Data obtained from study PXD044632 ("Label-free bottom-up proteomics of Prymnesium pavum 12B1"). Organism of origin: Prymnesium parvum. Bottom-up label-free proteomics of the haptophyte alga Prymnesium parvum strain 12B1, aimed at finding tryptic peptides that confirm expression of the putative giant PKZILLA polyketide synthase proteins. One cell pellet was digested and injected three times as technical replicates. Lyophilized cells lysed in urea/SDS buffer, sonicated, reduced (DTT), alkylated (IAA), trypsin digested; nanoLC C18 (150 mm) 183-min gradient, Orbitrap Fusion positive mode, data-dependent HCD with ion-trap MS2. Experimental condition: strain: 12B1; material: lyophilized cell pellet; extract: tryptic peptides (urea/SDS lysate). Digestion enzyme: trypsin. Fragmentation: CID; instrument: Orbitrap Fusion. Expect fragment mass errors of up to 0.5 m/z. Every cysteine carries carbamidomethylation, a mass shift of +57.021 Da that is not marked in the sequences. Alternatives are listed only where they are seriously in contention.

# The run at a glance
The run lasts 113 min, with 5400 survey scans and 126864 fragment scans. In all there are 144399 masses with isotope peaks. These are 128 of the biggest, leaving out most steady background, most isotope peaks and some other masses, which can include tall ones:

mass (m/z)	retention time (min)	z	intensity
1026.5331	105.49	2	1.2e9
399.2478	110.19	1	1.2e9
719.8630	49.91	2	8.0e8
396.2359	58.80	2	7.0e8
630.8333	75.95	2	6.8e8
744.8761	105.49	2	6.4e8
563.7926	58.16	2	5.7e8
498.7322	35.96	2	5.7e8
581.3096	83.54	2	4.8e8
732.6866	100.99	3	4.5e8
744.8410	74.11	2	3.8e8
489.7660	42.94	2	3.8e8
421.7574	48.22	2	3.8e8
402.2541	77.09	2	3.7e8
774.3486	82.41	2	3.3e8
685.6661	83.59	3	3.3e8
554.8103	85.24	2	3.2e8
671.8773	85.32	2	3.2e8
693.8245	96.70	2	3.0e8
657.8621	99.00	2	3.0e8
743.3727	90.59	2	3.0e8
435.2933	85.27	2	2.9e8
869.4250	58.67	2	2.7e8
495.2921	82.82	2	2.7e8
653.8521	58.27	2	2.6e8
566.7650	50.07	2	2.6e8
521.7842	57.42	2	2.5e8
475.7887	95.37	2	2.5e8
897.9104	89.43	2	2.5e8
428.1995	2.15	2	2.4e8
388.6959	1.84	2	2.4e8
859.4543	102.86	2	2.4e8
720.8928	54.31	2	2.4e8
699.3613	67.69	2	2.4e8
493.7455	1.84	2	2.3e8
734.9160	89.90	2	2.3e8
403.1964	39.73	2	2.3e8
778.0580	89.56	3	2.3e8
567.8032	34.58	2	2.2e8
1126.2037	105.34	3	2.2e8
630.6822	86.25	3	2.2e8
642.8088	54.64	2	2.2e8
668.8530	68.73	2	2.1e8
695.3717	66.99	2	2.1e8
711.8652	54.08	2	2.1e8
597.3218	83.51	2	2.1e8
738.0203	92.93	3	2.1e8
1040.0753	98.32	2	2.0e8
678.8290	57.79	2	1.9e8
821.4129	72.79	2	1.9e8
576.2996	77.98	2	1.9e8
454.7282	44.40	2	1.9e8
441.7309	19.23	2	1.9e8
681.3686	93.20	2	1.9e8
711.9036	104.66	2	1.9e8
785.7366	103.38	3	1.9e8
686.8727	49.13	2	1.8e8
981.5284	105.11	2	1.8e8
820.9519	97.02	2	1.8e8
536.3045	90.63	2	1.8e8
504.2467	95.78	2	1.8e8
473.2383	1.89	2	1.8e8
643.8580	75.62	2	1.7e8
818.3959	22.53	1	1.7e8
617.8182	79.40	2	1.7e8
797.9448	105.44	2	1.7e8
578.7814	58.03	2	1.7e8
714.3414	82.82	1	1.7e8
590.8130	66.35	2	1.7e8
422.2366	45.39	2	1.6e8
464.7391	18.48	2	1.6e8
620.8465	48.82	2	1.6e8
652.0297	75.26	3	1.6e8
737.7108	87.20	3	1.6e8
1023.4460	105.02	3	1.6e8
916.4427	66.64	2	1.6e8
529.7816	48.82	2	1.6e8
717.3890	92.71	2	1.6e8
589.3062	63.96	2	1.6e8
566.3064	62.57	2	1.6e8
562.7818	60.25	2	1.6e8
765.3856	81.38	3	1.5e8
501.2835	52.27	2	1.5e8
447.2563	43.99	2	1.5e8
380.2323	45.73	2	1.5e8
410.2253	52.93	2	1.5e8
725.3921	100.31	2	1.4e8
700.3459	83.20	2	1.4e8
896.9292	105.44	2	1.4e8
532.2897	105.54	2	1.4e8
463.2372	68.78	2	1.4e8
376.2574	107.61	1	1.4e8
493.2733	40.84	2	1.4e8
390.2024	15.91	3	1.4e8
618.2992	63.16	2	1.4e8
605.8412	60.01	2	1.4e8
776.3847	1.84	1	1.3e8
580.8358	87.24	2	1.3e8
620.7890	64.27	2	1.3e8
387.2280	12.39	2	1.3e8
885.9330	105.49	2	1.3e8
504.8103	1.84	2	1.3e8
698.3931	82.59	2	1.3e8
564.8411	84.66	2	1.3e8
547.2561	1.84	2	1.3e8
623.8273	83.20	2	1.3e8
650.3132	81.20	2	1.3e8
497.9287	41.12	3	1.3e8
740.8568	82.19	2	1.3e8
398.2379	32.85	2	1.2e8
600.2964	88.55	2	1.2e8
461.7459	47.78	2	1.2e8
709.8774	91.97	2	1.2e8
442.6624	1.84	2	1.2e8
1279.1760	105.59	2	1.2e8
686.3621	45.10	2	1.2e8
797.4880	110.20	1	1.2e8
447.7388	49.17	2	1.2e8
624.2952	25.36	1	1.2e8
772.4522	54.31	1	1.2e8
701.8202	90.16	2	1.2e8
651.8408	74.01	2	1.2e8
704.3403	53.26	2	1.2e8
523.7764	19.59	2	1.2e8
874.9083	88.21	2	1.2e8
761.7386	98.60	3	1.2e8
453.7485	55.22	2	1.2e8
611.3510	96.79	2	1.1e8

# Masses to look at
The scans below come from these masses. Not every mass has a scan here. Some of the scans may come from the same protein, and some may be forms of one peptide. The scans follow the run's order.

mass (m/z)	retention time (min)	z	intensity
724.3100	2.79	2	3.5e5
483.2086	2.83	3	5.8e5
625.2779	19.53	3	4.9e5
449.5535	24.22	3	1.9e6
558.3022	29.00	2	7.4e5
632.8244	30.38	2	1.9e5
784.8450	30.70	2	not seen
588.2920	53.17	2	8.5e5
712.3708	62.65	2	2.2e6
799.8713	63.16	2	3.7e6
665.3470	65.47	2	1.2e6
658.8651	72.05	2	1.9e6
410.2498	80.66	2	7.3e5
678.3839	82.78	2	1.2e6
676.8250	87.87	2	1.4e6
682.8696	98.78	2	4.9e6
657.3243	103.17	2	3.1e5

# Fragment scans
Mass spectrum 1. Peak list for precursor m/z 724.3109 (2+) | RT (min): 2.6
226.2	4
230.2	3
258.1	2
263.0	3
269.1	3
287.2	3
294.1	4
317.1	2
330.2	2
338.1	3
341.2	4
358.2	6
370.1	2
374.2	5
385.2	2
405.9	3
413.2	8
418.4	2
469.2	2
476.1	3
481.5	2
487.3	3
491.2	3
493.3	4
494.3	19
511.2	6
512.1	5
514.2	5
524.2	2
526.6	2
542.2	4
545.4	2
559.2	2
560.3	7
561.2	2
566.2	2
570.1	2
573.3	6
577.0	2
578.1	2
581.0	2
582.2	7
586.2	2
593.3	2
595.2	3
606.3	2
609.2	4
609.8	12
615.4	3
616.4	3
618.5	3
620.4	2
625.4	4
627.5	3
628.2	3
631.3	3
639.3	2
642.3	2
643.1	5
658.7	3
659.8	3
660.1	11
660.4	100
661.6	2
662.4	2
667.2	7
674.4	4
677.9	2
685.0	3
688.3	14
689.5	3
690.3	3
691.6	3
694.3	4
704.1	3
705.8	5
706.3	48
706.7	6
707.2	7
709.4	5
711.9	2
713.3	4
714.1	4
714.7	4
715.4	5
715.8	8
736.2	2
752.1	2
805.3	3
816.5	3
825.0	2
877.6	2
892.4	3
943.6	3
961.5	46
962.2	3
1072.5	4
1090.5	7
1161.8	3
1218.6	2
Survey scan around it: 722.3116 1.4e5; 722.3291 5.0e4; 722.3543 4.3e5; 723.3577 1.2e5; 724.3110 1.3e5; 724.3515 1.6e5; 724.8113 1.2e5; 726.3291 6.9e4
Fragment matches:
- 230.2: b2
- 269.1: b3-H2O
- 287.2: b3
- 330.2: a4
- 341.2: b4-NH3
- 358.2: b4
- 469.2: b5-H2O
- 487.3: b5
- 491.2: y4
- 566.2: b6-H2O
- 606.3: y5
- 609.8: y11++
- 713.3: b7
- 961.5: y8
- 1072.5: y9-H2O
- 1090.5: y9
Interpretation: NDGAEPEEDESKK
Certainty: secure, 99%

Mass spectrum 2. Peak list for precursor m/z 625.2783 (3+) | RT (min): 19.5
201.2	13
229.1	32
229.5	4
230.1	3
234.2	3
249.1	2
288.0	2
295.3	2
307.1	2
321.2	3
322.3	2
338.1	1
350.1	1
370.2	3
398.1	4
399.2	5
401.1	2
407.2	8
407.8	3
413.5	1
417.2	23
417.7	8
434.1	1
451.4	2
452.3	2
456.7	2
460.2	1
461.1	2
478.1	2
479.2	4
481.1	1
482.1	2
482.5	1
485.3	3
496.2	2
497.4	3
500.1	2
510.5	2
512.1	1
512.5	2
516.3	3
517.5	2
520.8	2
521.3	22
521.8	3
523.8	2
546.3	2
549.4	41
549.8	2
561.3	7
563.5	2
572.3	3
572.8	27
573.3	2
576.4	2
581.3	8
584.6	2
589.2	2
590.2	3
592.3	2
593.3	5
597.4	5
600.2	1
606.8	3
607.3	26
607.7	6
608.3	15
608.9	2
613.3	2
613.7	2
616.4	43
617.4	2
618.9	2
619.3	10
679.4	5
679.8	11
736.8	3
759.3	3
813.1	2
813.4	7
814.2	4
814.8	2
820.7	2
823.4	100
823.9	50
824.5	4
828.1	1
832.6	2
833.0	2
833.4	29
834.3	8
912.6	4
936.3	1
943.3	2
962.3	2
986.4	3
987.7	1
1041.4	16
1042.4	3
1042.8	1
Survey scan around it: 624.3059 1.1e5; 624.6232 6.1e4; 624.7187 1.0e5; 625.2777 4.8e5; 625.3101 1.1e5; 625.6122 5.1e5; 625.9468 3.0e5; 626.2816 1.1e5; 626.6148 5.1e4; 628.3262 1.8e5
Fragment matches:
- 201.2: a2
- 229.1: b2
- 234.2: y2
- 417.2: y7++
- 521.3: b10++
- 549.4: y15+++
- 607.3: y5
- 619.3: prec-H2O+++
- 823.4: y15++
- 833.4: y7
- 834.3: y7 iso1
- 912.6: b9
- 1041.4: b10
- 1042.4: b10 iso1
Interpretation: VEPTKNDGAEPEEDESK
Certainty: probable, 90%

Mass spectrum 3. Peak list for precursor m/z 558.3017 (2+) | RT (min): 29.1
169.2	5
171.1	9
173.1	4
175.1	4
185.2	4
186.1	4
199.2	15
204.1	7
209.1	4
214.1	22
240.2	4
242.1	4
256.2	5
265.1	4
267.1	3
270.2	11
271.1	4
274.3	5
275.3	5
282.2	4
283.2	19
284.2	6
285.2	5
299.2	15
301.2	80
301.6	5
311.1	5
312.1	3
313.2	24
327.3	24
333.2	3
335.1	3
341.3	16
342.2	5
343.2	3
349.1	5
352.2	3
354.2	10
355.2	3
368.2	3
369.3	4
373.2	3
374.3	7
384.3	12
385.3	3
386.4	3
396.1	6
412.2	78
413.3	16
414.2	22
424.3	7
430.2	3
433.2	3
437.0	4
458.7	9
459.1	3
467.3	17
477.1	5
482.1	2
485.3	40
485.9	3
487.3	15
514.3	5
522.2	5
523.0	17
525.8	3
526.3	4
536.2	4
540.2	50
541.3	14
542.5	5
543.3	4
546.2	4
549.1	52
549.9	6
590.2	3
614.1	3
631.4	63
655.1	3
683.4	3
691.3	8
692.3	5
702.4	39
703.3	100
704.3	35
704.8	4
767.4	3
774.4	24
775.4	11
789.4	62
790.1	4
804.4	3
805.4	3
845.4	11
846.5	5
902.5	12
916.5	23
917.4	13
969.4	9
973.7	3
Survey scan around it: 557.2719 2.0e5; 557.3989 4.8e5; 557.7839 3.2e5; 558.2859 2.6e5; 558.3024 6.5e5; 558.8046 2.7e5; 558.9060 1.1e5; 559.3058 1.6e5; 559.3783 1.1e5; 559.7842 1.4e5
Fragment matches:
- 214.1: b3
- 275.3: y2
- 299.2: a4
- 327.3: b4
- 396.1: b5-H2O
- 414.2: b5
- 433.2: y4
- 467.3: b6-H2O
- 485.3: b6
- 487.3: y10++
- 523.0: y11++
- 549.1: prec-H2O++
- 631.4: y6
- 683.4: b8
- 702.4: y7
- 789.4: y8
- 902.5: y9
- 969.4: b11
Interpretation: AAALSAPTTGQK
Certainty: secure, 99%

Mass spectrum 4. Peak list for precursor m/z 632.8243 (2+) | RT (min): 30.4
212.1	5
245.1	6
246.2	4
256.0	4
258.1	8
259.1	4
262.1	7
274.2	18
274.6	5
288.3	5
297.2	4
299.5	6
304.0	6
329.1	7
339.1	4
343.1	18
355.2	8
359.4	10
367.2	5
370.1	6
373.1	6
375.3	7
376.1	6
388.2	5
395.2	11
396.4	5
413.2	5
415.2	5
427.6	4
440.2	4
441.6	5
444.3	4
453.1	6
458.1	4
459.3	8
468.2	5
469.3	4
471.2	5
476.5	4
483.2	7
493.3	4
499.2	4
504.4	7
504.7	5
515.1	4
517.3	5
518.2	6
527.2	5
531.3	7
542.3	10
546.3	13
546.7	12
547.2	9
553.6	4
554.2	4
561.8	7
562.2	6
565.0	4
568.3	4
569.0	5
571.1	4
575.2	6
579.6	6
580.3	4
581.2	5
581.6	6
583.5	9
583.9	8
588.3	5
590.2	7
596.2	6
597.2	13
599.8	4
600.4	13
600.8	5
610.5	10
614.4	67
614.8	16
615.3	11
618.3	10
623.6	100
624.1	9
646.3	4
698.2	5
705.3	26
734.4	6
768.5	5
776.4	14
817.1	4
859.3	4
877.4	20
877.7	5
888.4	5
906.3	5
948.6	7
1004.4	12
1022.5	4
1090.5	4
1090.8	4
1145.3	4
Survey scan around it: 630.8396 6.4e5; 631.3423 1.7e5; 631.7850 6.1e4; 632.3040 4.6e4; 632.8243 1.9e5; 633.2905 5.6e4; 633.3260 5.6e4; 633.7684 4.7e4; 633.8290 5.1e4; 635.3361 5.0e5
Fragment matches:
- 212.1: b3-H2O
- 288.3: y2
- 359.4: y3
- 370.1: b5-H2O
- 388.2: b5
- 413.2: y4-NH3
- 471.2: b6-H2O
- 531.3: y5
- 542.3: b7-H2O
- 597.2: y13++
- 600.4: y6-H2O
- 618.3: y6
- 623.6: prec-H2O++
- 705.3: y7
- 734.4: b9
- 776.4: y8
- 877.4: y9
- 888.4: b11-H2O
- 1090.5: b13
Interpretation: ASASATASSTAAIR
Certainty: secure, 99%

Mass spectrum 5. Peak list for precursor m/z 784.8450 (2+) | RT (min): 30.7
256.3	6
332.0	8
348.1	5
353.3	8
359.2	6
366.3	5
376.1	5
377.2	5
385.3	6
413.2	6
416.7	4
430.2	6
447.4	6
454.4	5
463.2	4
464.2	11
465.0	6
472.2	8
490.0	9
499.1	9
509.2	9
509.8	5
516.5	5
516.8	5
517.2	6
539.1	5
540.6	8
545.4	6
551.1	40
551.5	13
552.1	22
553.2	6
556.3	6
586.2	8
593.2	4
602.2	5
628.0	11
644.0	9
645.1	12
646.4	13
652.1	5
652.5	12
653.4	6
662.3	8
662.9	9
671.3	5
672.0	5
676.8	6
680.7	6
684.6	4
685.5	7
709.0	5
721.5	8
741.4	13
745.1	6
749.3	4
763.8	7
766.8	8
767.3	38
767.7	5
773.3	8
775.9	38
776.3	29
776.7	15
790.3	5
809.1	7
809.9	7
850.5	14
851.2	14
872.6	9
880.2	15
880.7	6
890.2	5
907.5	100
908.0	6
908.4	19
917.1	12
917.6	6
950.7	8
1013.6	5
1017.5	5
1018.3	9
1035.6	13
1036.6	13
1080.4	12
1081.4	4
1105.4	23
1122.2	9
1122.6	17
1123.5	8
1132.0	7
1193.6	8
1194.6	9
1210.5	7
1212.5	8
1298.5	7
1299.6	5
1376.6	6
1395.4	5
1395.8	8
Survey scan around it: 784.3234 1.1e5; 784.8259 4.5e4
Fragment matches:
- 348.1: a4
- 376.1: b4
- 430.2: b5-NH3
- 464.2: y4
- 517.2: b6-NH3
- 551.1: y5
- 652.5: y6
- 653.4: y6 iso1
- 662.3: b7
- 775.9: prec-H2O++
- 850.5: y8
- 907.5: y9
- 917.6: b10
- 1017.5: y10-H2O
- 1035.6: y10
- 1105.4: b12 or y11-NH3
- 1122.6: y11
- 1123.5: y11 iso1
- 1193.6: y12
- 1376.6: b15-H2O
Interpretation: GNFGASQGPTTSSSDR
Certainty: secure, 99%

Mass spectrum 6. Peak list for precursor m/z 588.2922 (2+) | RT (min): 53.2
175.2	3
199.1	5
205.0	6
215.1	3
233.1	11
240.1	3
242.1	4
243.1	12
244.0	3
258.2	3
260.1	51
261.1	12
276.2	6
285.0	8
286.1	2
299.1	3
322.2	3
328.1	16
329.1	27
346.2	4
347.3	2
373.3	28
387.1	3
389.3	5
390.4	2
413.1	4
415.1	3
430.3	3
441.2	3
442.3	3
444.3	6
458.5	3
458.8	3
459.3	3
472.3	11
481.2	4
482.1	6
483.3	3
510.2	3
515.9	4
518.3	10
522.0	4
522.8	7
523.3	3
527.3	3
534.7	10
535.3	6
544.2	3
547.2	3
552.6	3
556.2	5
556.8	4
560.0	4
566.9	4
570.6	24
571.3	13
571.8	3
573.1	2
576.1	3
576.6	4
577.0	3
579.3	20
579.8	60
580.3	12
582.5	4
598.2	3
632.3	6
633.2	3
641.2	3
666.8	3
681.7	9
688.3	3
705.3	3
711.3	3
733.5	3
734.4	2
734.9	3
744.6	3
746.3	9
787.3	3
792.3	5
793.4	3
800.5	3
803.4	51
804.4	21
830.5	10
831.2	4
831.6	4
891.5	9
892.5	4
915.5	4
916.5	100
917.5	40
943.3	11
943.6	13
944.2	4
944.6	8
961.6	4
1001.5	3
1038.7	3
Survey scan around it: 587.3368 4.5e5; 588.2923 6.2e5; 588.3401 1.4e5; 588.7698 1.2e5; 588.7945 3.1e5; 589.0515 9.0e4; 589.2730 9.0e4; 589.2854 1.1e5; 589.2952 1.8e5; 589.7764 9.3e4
Fragment matches:
- 175.2: y1
- 242.1: b2-H2O
- 243.1: b2-NH3
- 258.2: y2-H2O
- 260.1: b2
- 276.2: y2
- 373.3: b3
- 389.3: y3
- 413.1: b4-NH3
- 518.3: y4
- 527.3: b5-NH3
- 544.2: b5
- 579.8: prec-H2O++
- 632.3: y5
- 633.2: y5 iso1
- 746.3: y6
- 787.3: b7
- 803.4: y7
- 804.4: y7 iso1
- 916.5: y8
- 917.5: y8 iso1
- 1001.5: b9
Interpretation: MQLGNNELTR
Certainty: secure, 99%

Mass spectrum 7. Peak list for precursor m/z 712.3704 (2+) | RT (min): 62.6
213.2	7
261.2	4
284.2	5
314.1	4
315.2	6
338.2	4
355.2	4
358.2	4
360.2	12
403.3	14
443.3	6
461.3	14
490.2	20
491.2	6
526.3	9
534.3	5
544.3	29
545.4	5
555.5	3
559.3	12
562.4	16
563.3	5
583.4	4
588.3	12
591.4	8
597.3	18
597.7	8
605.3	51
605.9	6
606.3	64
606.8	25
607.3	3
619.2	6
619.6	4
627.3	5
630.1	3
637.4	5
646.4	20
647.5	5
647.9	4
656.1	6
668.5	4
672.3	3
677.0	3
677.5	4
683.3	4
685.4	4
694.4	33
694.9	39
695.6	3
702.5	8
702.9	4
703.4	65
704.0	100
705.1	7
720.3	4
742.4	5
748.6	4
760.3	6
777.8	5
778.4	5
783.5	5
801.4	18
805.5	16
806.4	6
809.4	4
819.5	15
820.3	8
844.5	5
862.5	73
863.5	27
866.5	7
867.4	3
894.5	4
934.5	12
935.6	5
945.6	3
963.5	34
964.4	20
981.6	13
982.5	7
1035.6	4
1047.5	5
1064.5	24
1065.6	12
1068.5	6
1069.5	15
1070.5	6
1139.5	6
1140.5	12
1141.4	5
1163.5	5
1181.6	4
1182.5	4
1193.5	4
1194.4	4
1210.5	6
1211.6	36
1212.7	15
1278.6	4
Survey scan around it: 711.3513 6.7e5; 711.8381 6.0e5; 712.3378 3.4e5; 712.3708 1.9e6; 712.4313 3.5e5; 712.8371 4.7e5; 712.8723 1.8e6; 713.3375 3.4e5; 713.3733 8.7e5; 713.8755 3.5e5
Fragment matches:
- 213.2: b2
- 261.2: y2
- 360.2: b3
- 403.3: y7++
- 443.3: b4-H2O
- 461.3: b4
- 490.2: y4
- 491.2: y4 iso1
- 534.3: a5
- 544.3: b5-H2O
- 545.4: b5-H2O iso1
- 562.4: b5
- 563.3: b5 iso1
- 588.3: y5-NH3
- 591.4: a6
- 597.3: y11-H2O++
- 605.3: y5
- 606.3: y11++
- 702.5: b7-H2O
- 703.4: prec-H2O++
- 801.4: b8-H2O
- 805.5: y7
- 806.4: y7 iso1
- 819.5: b8
- 820.3: b8 iso1
- 844.5: y8-H2O
- 862.5: y8
- 863.5: y8 iso1
- 934.5: b9
- 935.6: b9 iso1
- 963.5: y9
- 964.4: y9 iso1
- 1035.6: b10
- 1047.5: y10-NH3
- 1064.5: y10
- 1065.6: y10 iso1
- 1193.5: y11-H2O
- 1211.6: y11
- 1212.7: y11 iso1
Interpretation: LVFTTGTVDTQNK
Certainty: secure, 99%

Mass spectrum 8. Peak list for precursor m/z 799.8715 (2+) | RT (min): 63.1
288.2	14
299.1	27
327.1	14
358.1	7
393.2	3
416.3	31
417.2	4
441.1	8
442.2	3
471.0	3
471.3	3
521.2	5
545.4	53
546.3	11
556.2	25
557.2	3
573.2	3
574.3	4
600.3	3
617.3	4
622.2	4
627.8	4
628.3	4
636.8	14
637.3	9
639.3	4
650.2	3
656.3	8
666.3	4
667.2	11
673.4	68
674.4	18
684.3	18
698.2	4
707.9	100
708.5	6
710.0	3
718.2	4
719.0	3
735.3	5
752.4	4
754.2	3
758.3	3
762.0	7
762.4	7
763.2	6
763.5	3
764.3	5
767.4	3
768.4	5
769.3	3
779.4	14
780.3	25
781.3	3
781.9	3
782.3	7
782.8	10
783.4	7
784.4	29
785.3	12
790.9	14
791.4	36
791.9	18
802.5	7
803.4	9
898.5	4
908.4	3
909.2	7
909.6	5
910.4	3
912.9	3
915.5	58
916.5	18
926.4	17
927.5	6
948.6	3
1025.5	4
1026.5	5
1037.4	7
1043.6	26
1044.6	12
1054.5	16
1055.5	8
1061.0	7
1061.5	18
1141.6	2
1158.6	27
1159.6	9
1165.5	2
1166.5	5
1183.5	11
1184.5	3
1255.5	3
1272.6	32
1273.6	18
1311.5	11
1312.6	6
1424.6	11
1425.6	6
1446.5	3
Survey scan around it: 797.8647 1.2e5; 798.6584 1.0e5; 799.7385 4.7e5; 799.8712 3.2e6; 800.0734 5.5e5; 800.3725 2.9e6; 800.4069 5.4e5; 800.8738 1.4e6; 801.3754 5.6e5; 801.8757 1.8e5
Fragment matches:
- 288.2: y2
- 299.1: a2
- 327.1: b2
- 416.3: y3
- 417.2: y3 iso1
- 441.1: b3
- 442.2: b3 iso1
- 545.4: y4
- 546.3: y4 iso1
- 556.2: b4
- 557.2: b4 iso1
- 636.8: y10++
- 656.3: a5 or y5-NH3
- 666.3: b5-H2O
- 667.2: b5-NH3
- 673.4: y5
- 674.4: y5 iso1
- 684.3: b5
- 779.4: b6-H2O
- 780.3: b6-NH3
- 781.3: b6-NH3 iso1
- 784.4: y6-H2O
- 785.3: y6-H2O iso1
- 790.9: prec-H2O++
- 802.5: y6
- 908.4: b7-H2O
- 915.5: y7
- 916.5: y7 iso1
- 926.4: b7
- 927.5: b7 iso1
- 1025.5: y8-H2O
- 1037.4: b8-NH3
- 1043.6: y8
- 1044.6: y8 iso1
- 1054.5: b8
- 1055.5: b8 iso1
- 1141.6: y9-NH3
- 1158.6: y9
- 1159.6: y9 iso1
- 1165.5: b9-H2O
- 1166.5: b9-NH3
- 1183.5: b9
- 1184.5: b9 iso1
- 1272.6: y10
- 1273.6: y10 iso1
- 1311.5: b10
- 1312.6: b10 iso1
- 1424.6: b11
- 1425.6: b11 iso1
Interpretation: YYNDQLEQEQLR
Certainty: secure, 99%

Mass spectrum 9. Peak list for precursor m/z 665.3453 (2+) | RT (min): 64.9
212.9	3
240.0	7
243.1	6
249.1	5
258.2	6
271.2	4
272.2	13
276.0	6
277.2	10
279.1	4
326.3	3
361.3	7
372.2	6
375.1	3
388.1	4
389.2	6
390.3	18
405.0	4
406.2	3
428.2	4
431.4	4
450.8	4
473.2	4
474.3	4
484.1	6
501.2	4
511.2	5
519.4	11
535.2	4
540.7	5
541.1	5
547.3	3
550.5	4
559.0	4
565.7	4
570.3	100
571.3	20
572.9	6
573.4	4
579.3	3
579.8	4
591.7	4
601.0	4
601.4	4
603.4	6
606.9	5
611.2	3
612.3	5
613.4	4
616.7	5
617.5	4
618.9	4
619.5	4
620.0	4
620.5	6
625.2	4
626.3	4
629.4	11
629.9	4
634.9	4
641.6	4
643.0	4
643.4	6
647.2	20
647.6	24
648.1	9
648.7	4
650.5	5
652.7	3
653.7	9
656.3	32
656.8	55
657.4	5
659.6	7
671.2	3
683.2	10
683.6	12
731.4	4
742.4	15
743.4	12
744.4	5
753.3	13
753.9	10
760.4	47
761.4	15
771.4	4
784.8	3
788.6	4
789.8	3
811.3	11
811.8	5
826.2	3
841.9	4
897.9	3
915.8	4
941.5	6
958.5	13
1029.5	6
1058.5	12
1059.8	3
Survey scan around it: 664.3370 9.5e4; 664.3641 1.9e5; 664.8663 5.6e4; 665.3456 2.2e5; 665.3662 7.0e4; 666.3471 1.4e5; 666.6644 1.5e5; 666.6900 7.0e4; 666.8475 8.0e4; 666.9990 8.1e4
Fragment matches:
- 272.2: y2
- 372.2: b4
- 473.2: y4
- 501.2: b5-H2O
- 519.4: b5
- 570.3: y5
- 571.3: y5 iso1
- 629.4: b6-H2O
- 647.2: b6
- 656.8: prec-H2O++
- 683.6: y6
- 742.4: b7-H2O
- 760.4: b7
- 761.4: b7 iso1
- 811.3: y7
- 941.5: y8-NH3
- 958.5: y8
- 1029.5: y9
- 1058.5: b10
Interpretation: ATQAFQLPSNPR
Certainty: secure, 99%

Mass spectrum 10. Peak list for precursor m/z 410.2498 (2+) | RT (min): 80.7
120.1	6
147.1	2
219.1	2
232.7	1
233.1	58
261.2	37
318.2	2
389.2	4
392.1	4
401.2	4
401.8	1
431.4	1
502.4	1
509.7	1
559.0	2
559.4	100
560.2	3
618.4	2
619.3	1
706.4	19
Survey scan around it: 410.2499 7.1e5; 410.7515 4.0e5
Fragment matches:
- 120.1: immonium F
- 147.1: y1
- 233.1: a2
- 261.2: b2
- 318.2: b3
- 389.2: y3
- 401.2: prec-H2O++
- 559.4: y5
- 706.4: y6
Interpretation: LFGLIEK
Certainty: secure, 99%

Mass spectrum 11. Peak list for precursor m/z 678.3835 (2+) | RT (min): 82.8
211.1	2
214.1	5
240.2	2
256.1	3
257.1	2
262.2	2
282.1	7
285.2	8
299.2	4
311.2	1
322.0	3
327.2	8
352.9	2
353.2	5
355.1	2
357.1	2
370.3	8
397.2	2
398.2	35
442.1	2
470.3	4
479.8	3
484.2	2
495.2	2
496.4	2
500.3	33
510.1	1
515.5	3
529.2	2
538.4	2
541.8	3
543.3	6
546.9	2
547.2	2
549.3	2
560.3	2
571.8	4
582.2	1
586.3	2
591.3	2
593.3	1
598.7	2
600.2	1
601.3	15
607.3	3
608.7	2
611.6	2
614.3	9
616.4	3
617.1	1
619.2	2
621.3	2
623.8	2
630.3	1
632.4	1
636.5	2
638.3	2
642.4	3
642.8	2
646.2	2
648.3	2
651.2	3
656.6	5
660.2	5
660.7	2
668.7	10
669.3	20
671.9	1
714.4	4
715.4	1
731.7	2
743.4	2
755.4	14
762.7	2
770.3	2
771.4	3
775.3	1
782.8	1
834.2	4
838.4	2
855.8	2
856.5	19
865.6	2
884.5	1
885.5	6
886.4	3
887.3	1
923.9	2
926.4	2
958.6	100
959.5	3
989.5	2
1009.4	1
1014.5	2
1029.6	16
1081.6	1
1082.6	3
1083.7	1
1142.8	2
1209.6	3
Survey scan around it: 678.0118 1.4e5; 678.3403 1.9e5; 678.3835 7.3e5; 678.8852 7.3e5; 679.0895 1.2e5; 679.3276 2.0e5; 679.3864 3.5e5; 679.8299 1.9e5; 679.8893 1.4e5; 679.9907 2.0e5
Fragment matches:
- 214.1: b3
- 299.2: a4
- 327.2: b4
- 370.3: a5
- 398.2: b5
- 479.8: y8++
- 500.3: y4
- 571.8: y10++
- 601.3: y5
- 607.3: y11++
- 614.3: a7
- 642.4: b7
- 669.3: prec-H2O++
- 714.4: y6
- 715.4: y6 iso1
- 755.4: b8
- 838.4: b9-H2O
- 856.5: b9
- 958.6: y8
- 959.5: y8 iso1
- 1029.6: y9
- 1209.6: b12
Interpretation: AAALAPFLTPQQK
Certainty: secure, 99%

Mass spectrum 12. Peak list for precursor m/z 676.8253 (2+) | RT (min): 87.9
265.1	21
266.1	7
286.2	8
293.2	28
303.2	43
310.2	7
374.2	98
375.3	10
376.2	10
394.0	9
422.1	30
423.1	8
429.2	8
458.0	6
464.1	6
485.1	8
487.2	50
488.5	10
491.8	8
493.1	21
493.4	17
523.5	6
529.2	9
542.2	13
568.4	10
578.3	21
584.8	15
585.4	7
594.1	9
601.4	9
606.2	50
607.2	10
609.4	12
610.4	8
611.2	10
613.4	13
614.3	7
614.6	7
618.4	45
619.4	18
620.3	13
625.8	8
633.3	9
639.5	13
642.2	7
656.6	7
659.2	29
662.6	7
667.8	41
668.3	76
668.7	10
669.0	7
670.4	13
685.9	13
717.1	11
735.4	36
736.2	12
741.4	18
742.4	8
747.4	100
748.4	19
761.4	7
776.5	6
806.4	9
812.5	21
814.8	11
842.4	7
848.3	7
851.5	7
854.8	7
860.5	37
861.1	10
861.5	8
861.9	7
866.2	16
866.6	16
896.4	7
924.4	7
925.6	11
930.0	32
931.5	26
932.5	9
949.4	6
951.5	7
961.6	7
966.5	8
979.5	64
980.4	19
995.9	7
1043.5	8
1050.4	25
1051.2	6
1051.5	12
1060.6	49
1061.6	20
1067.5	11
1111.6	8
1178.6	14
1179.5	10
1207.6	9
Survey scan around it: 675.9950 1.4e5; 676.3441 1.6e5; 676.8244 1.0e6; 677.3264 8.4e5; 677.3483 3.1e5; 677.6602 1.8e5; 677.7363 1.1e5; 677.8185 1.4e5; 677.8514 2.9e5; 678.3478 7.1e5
Fragment matches:
- 265.1: a2
- 286.2: y2-NH3
- 293.2: b2
- 303.2: y2
- 374.2: y3
- 375.3: y3 iso1
- 422.1: b3
- 423.1: b3 iso1
- 487.2: y4
- 493.1: b4
- 578.3: a5
- 601.4: y5-NH3
- 606.2: b5
- 607.2: b5 iso1
- 618.4: y5
- 619.4: y5 iso1
- 668.3: prec-H2O++
- 735.4: b6
- 736.2: b6 iso1
- 747.4: y6
- 748.4: y6 iso1
- 842.4: y7-H2O
- 848.3: b7-H2O
- 860.5: y7
- 931.5: y8
- 932.5: y8 iso1
- 951.5: a8
- 961.6: b8-H2O
- 979.5: b8
- 980.4: b8 iso1
- 1043.5: y9-NH3
- 1050.4: b9
- 1051.2: b9 iso1
- 1060.6: y9
- 1061.6: y9 iso1
- 1178.6: b10
- 1179.5: b10 iso1
Interpretation: YEEALEMLAQR
Certainty: secure, 99%

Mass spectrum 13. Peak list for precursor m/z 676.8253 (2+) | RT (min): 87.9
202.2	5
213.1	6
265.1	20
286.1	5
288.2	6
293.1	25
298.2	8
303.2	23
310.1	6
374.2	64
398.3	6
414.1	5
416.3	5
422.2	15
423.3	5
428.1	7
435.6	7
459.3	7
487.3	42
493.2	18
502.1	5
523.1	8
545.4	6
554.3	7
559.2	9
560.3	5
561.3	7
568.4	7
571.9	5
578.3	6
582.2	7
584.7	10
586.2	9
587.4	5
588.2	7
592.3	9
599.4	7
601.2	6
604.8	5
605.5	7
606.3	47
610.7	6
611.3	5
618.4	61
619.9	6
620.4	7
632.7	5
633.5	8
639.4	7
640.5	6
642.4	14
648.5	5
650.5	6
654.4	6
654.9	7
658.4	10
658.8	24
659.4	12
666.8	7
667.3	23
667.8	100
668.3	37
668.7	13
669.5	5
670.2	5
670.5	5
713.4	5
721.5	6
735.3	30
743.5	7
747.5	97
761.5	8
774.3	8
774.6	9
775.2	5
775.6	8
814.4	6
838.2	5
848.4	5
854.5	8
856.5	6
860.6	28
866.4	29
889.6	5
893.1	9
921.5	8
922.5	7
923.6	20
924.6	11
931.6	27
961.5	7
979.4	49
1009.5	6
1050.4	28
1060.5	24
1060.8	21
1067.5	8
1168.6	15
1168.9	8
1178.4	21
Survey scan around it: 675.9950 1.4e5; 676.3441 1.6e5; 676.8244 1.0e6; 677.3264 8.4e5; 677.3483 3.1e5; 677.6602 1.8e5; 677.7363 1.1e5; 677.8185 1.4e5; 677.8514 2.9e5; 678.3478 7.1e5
Same precursor as scan 12 and at about the same time. Recurring here: that scan's y2, y3, y4, y5, y6, y7, y8 and y9.
Fragment matches:
- 265.1: a2
- 286.1: y2-NH3
- 293.1: b2
- 303.2: y2
- 374.2: y3
- 422.2: b3
- 423.3: b3 iso1
- 487.3: y4
- 493.2: b4
- 578.3: a5
- 588.2: b5-H2O
- 606.3: b5
- 618.4: y5
- 667.8: prec-H2O++
- 735.3: b6
- 747.5: y6
- 848.4: b7-H2O
- 860.6: y7
- 866.4: b7
- 931.6: y8
- 961.5: b8-H2O
- 979.4: b8
- 1050.4: b9
- 1060.5: y9
- 1178.4: b10
Interpretation: YEEALEMLAQR
Certainty: secure, 99%

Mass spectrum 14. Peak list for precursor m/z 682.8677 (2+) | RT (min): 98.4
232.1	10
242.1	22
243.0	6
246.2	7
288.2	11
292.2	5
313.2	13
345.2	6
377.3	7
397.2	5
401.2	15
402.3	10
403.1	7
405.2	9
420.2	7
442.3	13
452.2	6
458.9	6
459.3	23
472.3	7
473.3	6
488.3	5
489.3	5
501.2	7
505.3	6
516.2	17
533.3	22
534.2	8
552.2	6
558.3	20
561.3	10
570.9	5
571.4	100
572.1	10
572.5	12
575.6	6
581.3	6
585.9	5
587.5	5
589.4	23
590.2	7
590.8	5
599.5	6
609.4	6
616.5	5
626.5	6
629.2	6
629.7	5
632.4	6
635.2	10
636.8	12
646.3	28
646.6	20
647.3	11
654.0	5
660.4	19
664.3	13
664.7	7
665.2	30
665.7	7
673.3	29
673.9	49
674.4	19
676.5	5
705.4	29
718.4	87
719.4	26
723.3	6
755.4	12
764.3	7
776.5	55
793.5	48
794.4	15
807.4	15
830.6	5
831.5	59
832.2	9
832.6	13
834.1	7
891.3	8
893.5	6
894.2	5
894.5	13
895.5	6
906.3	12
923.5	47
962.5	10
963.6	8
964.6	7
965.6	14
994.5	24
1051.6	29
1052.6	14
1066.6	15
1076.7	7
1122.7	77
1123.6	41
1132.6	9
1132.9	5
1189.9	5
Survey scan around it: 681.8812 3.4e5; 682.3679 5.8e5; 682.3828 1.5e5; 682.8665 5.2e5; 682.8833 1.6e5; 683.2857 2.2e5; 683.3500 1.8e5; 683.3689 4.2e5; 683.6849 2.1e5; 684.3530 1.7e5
Fragment matches:
- 242.1: b3
- 246.2: y2
- 345.2: y3
- 442.3: b5
- 459.3: y4
- 558.3: y5
- 561.3: a6
- 571.4: b6-H2O
- 660.4: b7
- 673.9: prec-H2O++
- 705.4: y6
- 776.5: y7
- 807.4: b8
- 923.5: y8
- 994.5: y9
- 1123.6: y10
Interpretation: LGAEAFAFVNVAR
Certainty: secure, 99%

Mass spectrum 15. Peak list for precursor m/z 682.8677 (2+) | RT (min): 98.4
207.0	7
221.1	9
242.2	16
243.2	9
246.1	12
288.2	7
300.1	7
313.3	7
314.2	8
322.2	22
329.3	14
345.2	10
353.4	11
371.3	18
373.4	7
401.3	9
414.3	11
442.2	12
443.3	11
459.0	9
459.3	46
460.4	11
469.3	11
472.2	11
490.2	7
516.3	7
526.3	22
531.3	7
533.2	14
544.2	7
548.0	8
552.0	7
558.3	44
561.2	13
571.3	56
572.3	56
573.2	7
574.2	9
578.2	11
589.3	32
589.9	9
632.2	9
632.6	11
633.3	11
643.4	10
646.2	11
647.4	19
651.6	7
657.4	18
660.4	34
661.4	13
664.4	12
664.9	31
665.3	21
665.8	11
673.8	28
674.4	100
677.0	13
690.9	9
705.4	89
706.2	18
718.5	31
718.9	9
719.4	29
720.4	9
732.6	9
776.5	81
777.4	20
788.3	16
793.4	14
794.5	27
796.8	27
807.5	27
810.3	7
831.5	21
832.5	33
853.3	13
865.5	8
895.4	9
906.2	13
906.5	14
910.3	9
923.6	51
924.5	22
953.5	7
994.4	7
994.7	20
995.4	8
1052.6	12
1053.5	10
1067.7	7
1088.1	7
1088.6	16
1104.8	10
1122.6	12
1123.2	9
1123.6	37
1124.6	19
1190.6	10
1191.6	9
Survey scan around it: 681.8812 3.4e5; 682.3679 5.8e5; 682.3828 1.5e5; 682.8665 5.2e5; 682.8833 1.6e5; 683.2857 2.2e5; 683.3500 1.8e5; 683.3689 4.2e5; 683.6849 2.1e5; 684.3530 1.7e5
Same precursor as scan 14 and at about the same time. The peaks in common include that scan's y3, y4, y5, y6, y7, y8, y9 and y10.
Fragment matches:
- 242.2: b3
- 246.1: y2
- 345.2: y3
- 371.3: b4
- 414.3: a5
- 442.2: b5
- 459.3: y4
- 460.4: y4 iso1
- 558.3: y5
- 571.3: b6-H2O
- 589.3: b6
- 660.4: b7
- 661.4: b7 iso1
- 673.8: prec-H2O++
- 705.4: y6
- 706.2: y6 iso1
- 776.5: y7
- 777.4: y7 iso1
- 807.5: b8
- 906.5: b9
- 923.6: y8
- 924.5: y8 iso1
- 994.7: y9
- 1123.6: y10
- 1124.6: y10 iso1
- 1190.6: b12
- 1191.6: b12 iso1
Interpretation: LGAEAFAFVNVAR
Certainty: secure, 99%

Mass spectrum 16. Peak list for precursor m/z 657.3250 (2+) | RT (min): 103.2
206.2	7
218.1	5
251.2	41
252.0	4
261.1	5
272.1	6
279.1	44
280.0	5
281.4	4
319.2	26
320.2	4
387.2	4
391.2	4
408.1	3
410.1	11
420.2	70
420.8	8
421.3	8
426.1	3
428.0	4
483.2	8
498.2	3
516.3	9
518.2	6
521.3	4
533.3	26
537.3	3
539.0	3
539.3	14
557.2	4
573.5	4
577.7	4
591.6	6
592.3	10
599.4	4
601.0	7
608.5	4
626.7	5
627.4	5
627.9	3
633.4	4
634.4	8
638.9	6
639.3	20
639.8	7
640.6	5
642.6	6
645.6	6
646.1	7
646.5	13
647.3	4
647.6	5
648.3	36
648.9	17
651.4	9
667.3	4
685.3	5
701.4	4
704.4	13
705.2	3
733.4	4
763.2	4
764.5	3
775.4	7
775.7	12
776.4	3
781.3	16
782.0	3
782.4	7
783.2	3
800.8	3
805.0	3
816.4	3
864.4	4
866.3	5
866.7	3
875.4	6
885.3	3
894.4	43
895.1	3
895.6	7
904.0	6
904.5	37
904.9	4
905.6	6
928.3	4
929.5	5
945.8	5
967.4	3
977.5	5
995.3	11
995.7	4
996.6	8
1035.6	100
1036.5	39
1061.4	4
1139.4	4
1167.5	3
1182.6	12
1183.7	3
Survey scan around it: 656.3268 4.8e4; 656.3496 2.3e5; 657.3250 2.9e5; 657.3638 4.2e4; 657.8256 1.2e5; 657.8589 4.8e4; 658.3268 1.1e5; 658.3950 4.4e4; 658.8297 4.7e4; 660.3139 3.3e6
Fragment matches:
- 218.1: y2
- 251.2: a2
- 261.1: b2-H2O
- 279.1: b2
- 319.2: y3
- 410.1: b3
- 420.2: y4
- 516.3: y5-NH3
- 521.3: b4-H2O
- 533.3: y5
- 539.3: b4
- 592.3: y10++
- 646.5: y6
- 648.3: prec-H2O++
- 763.2: b6-H2O
- 775.4: y7
- 781.3: b6
- 894.4: b7
- 904.5: y8
- 977.5: b8-H2O
- 995.3: b8
- 1035.6: y9
- 1036.5: y9 iso1
- 1167.5: b10
- 1182.6: y10
- 1183.7: y10 iso1
Interpretation: MFMEELLTTAK
Certainty: secure, 99%

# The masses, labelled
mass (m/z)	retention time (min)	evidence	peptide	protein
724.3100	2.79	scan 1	NDGAEPEEDESKK	DUF1279 domain-containing protein (A0AB34K5K1)
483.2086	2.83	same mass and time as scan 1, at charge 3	NDGAEPEEDESKK	DUF1279 domain-containing protein (A0AB34K5K1)
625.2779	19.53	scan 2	VEPTKNDGAEPEEDESK	DUF1279 domain-containing protein (A0AB34K5K1)
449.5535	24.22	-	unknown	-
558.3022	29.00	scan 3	AAALSAPTTGQK	THO complex subunit 1 (A0AB34JRH6)
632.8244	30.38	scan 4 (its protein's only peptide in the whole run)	ASASATASSTAAIR	UDENN domain-containing protein (A0AB34J2P7) (rests on one peptide)
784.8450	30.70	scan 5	GNFGASQGPTTSSSDR	SecA DEAD-like N-terminal domain-containing protein (A0AB34K7A2)
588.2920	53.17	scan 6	MQLGNNELTR	THO complex subunit 1 (A0AB34JRH6)
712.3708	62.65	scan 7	LVFTTGTVDTQNK	Plastid lipid-associated protein/fibrillin conserved domain-containing protein (A0AB34K1W7)
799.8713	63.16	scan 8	YYNDQLEQEQLR	Uncharacterized protein (A0AB34IIB7)
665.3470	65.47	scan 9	ATQAFQLPSNPR	SecA DEAD-like N-terminal domain-containing protein (A0AB34K7A2)
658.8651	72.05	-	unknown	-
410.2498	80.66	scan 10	LFGLIEK	THO complex subunit 1 (A0AB34JRH6)
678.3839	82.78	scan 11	AAALAPFLTPQQK	THO complex subunit 1 (A0AB34JRH6)
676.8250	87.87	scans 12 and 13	YEEALEMLAQR	Uncharacterized protein (A0AB34IIB7)
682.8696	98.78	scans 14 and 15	LGAEAFAFVNVAR	DUF1279 domain-containing protein (A0AB34K5K1)
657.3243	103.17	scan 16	MFMEELLTTAK	THO complex subunit 1 (A0AB34JRH6)

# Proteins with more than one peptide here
- Scans 1, 2, 14 and 15: 3 peptides of DUF1279 domain-containing protein (AB1Y20_009836, A0AB34K5K1). These scans cover residues 61-78 and 132-144 of its 175 residues.
- Scans 3, 6, 10, 11 and 16: 5 peptides of THO complex subunit 1 (AB1Y20_018835, A0AB34JRH6). These scans cover residues 67-77, 128-134, 136-148, 428-439 and 452-461 of its 562 residues.
- Scans 5 and 9: 2 peptides of SecA DEAD-like N-terminal domain-containing protein (AB1Y20_000236, A0AB34K7A2). These scans cover residues 84-95 and 2016-2031 of its 3089 residues.
- Scans 8, 12 and 13: 2 peptides of Uncharacterized protein (AB1Y20_013463, A0AB34IIB7). These scans cover residues 189-199 and 209-220 of its 305 residues.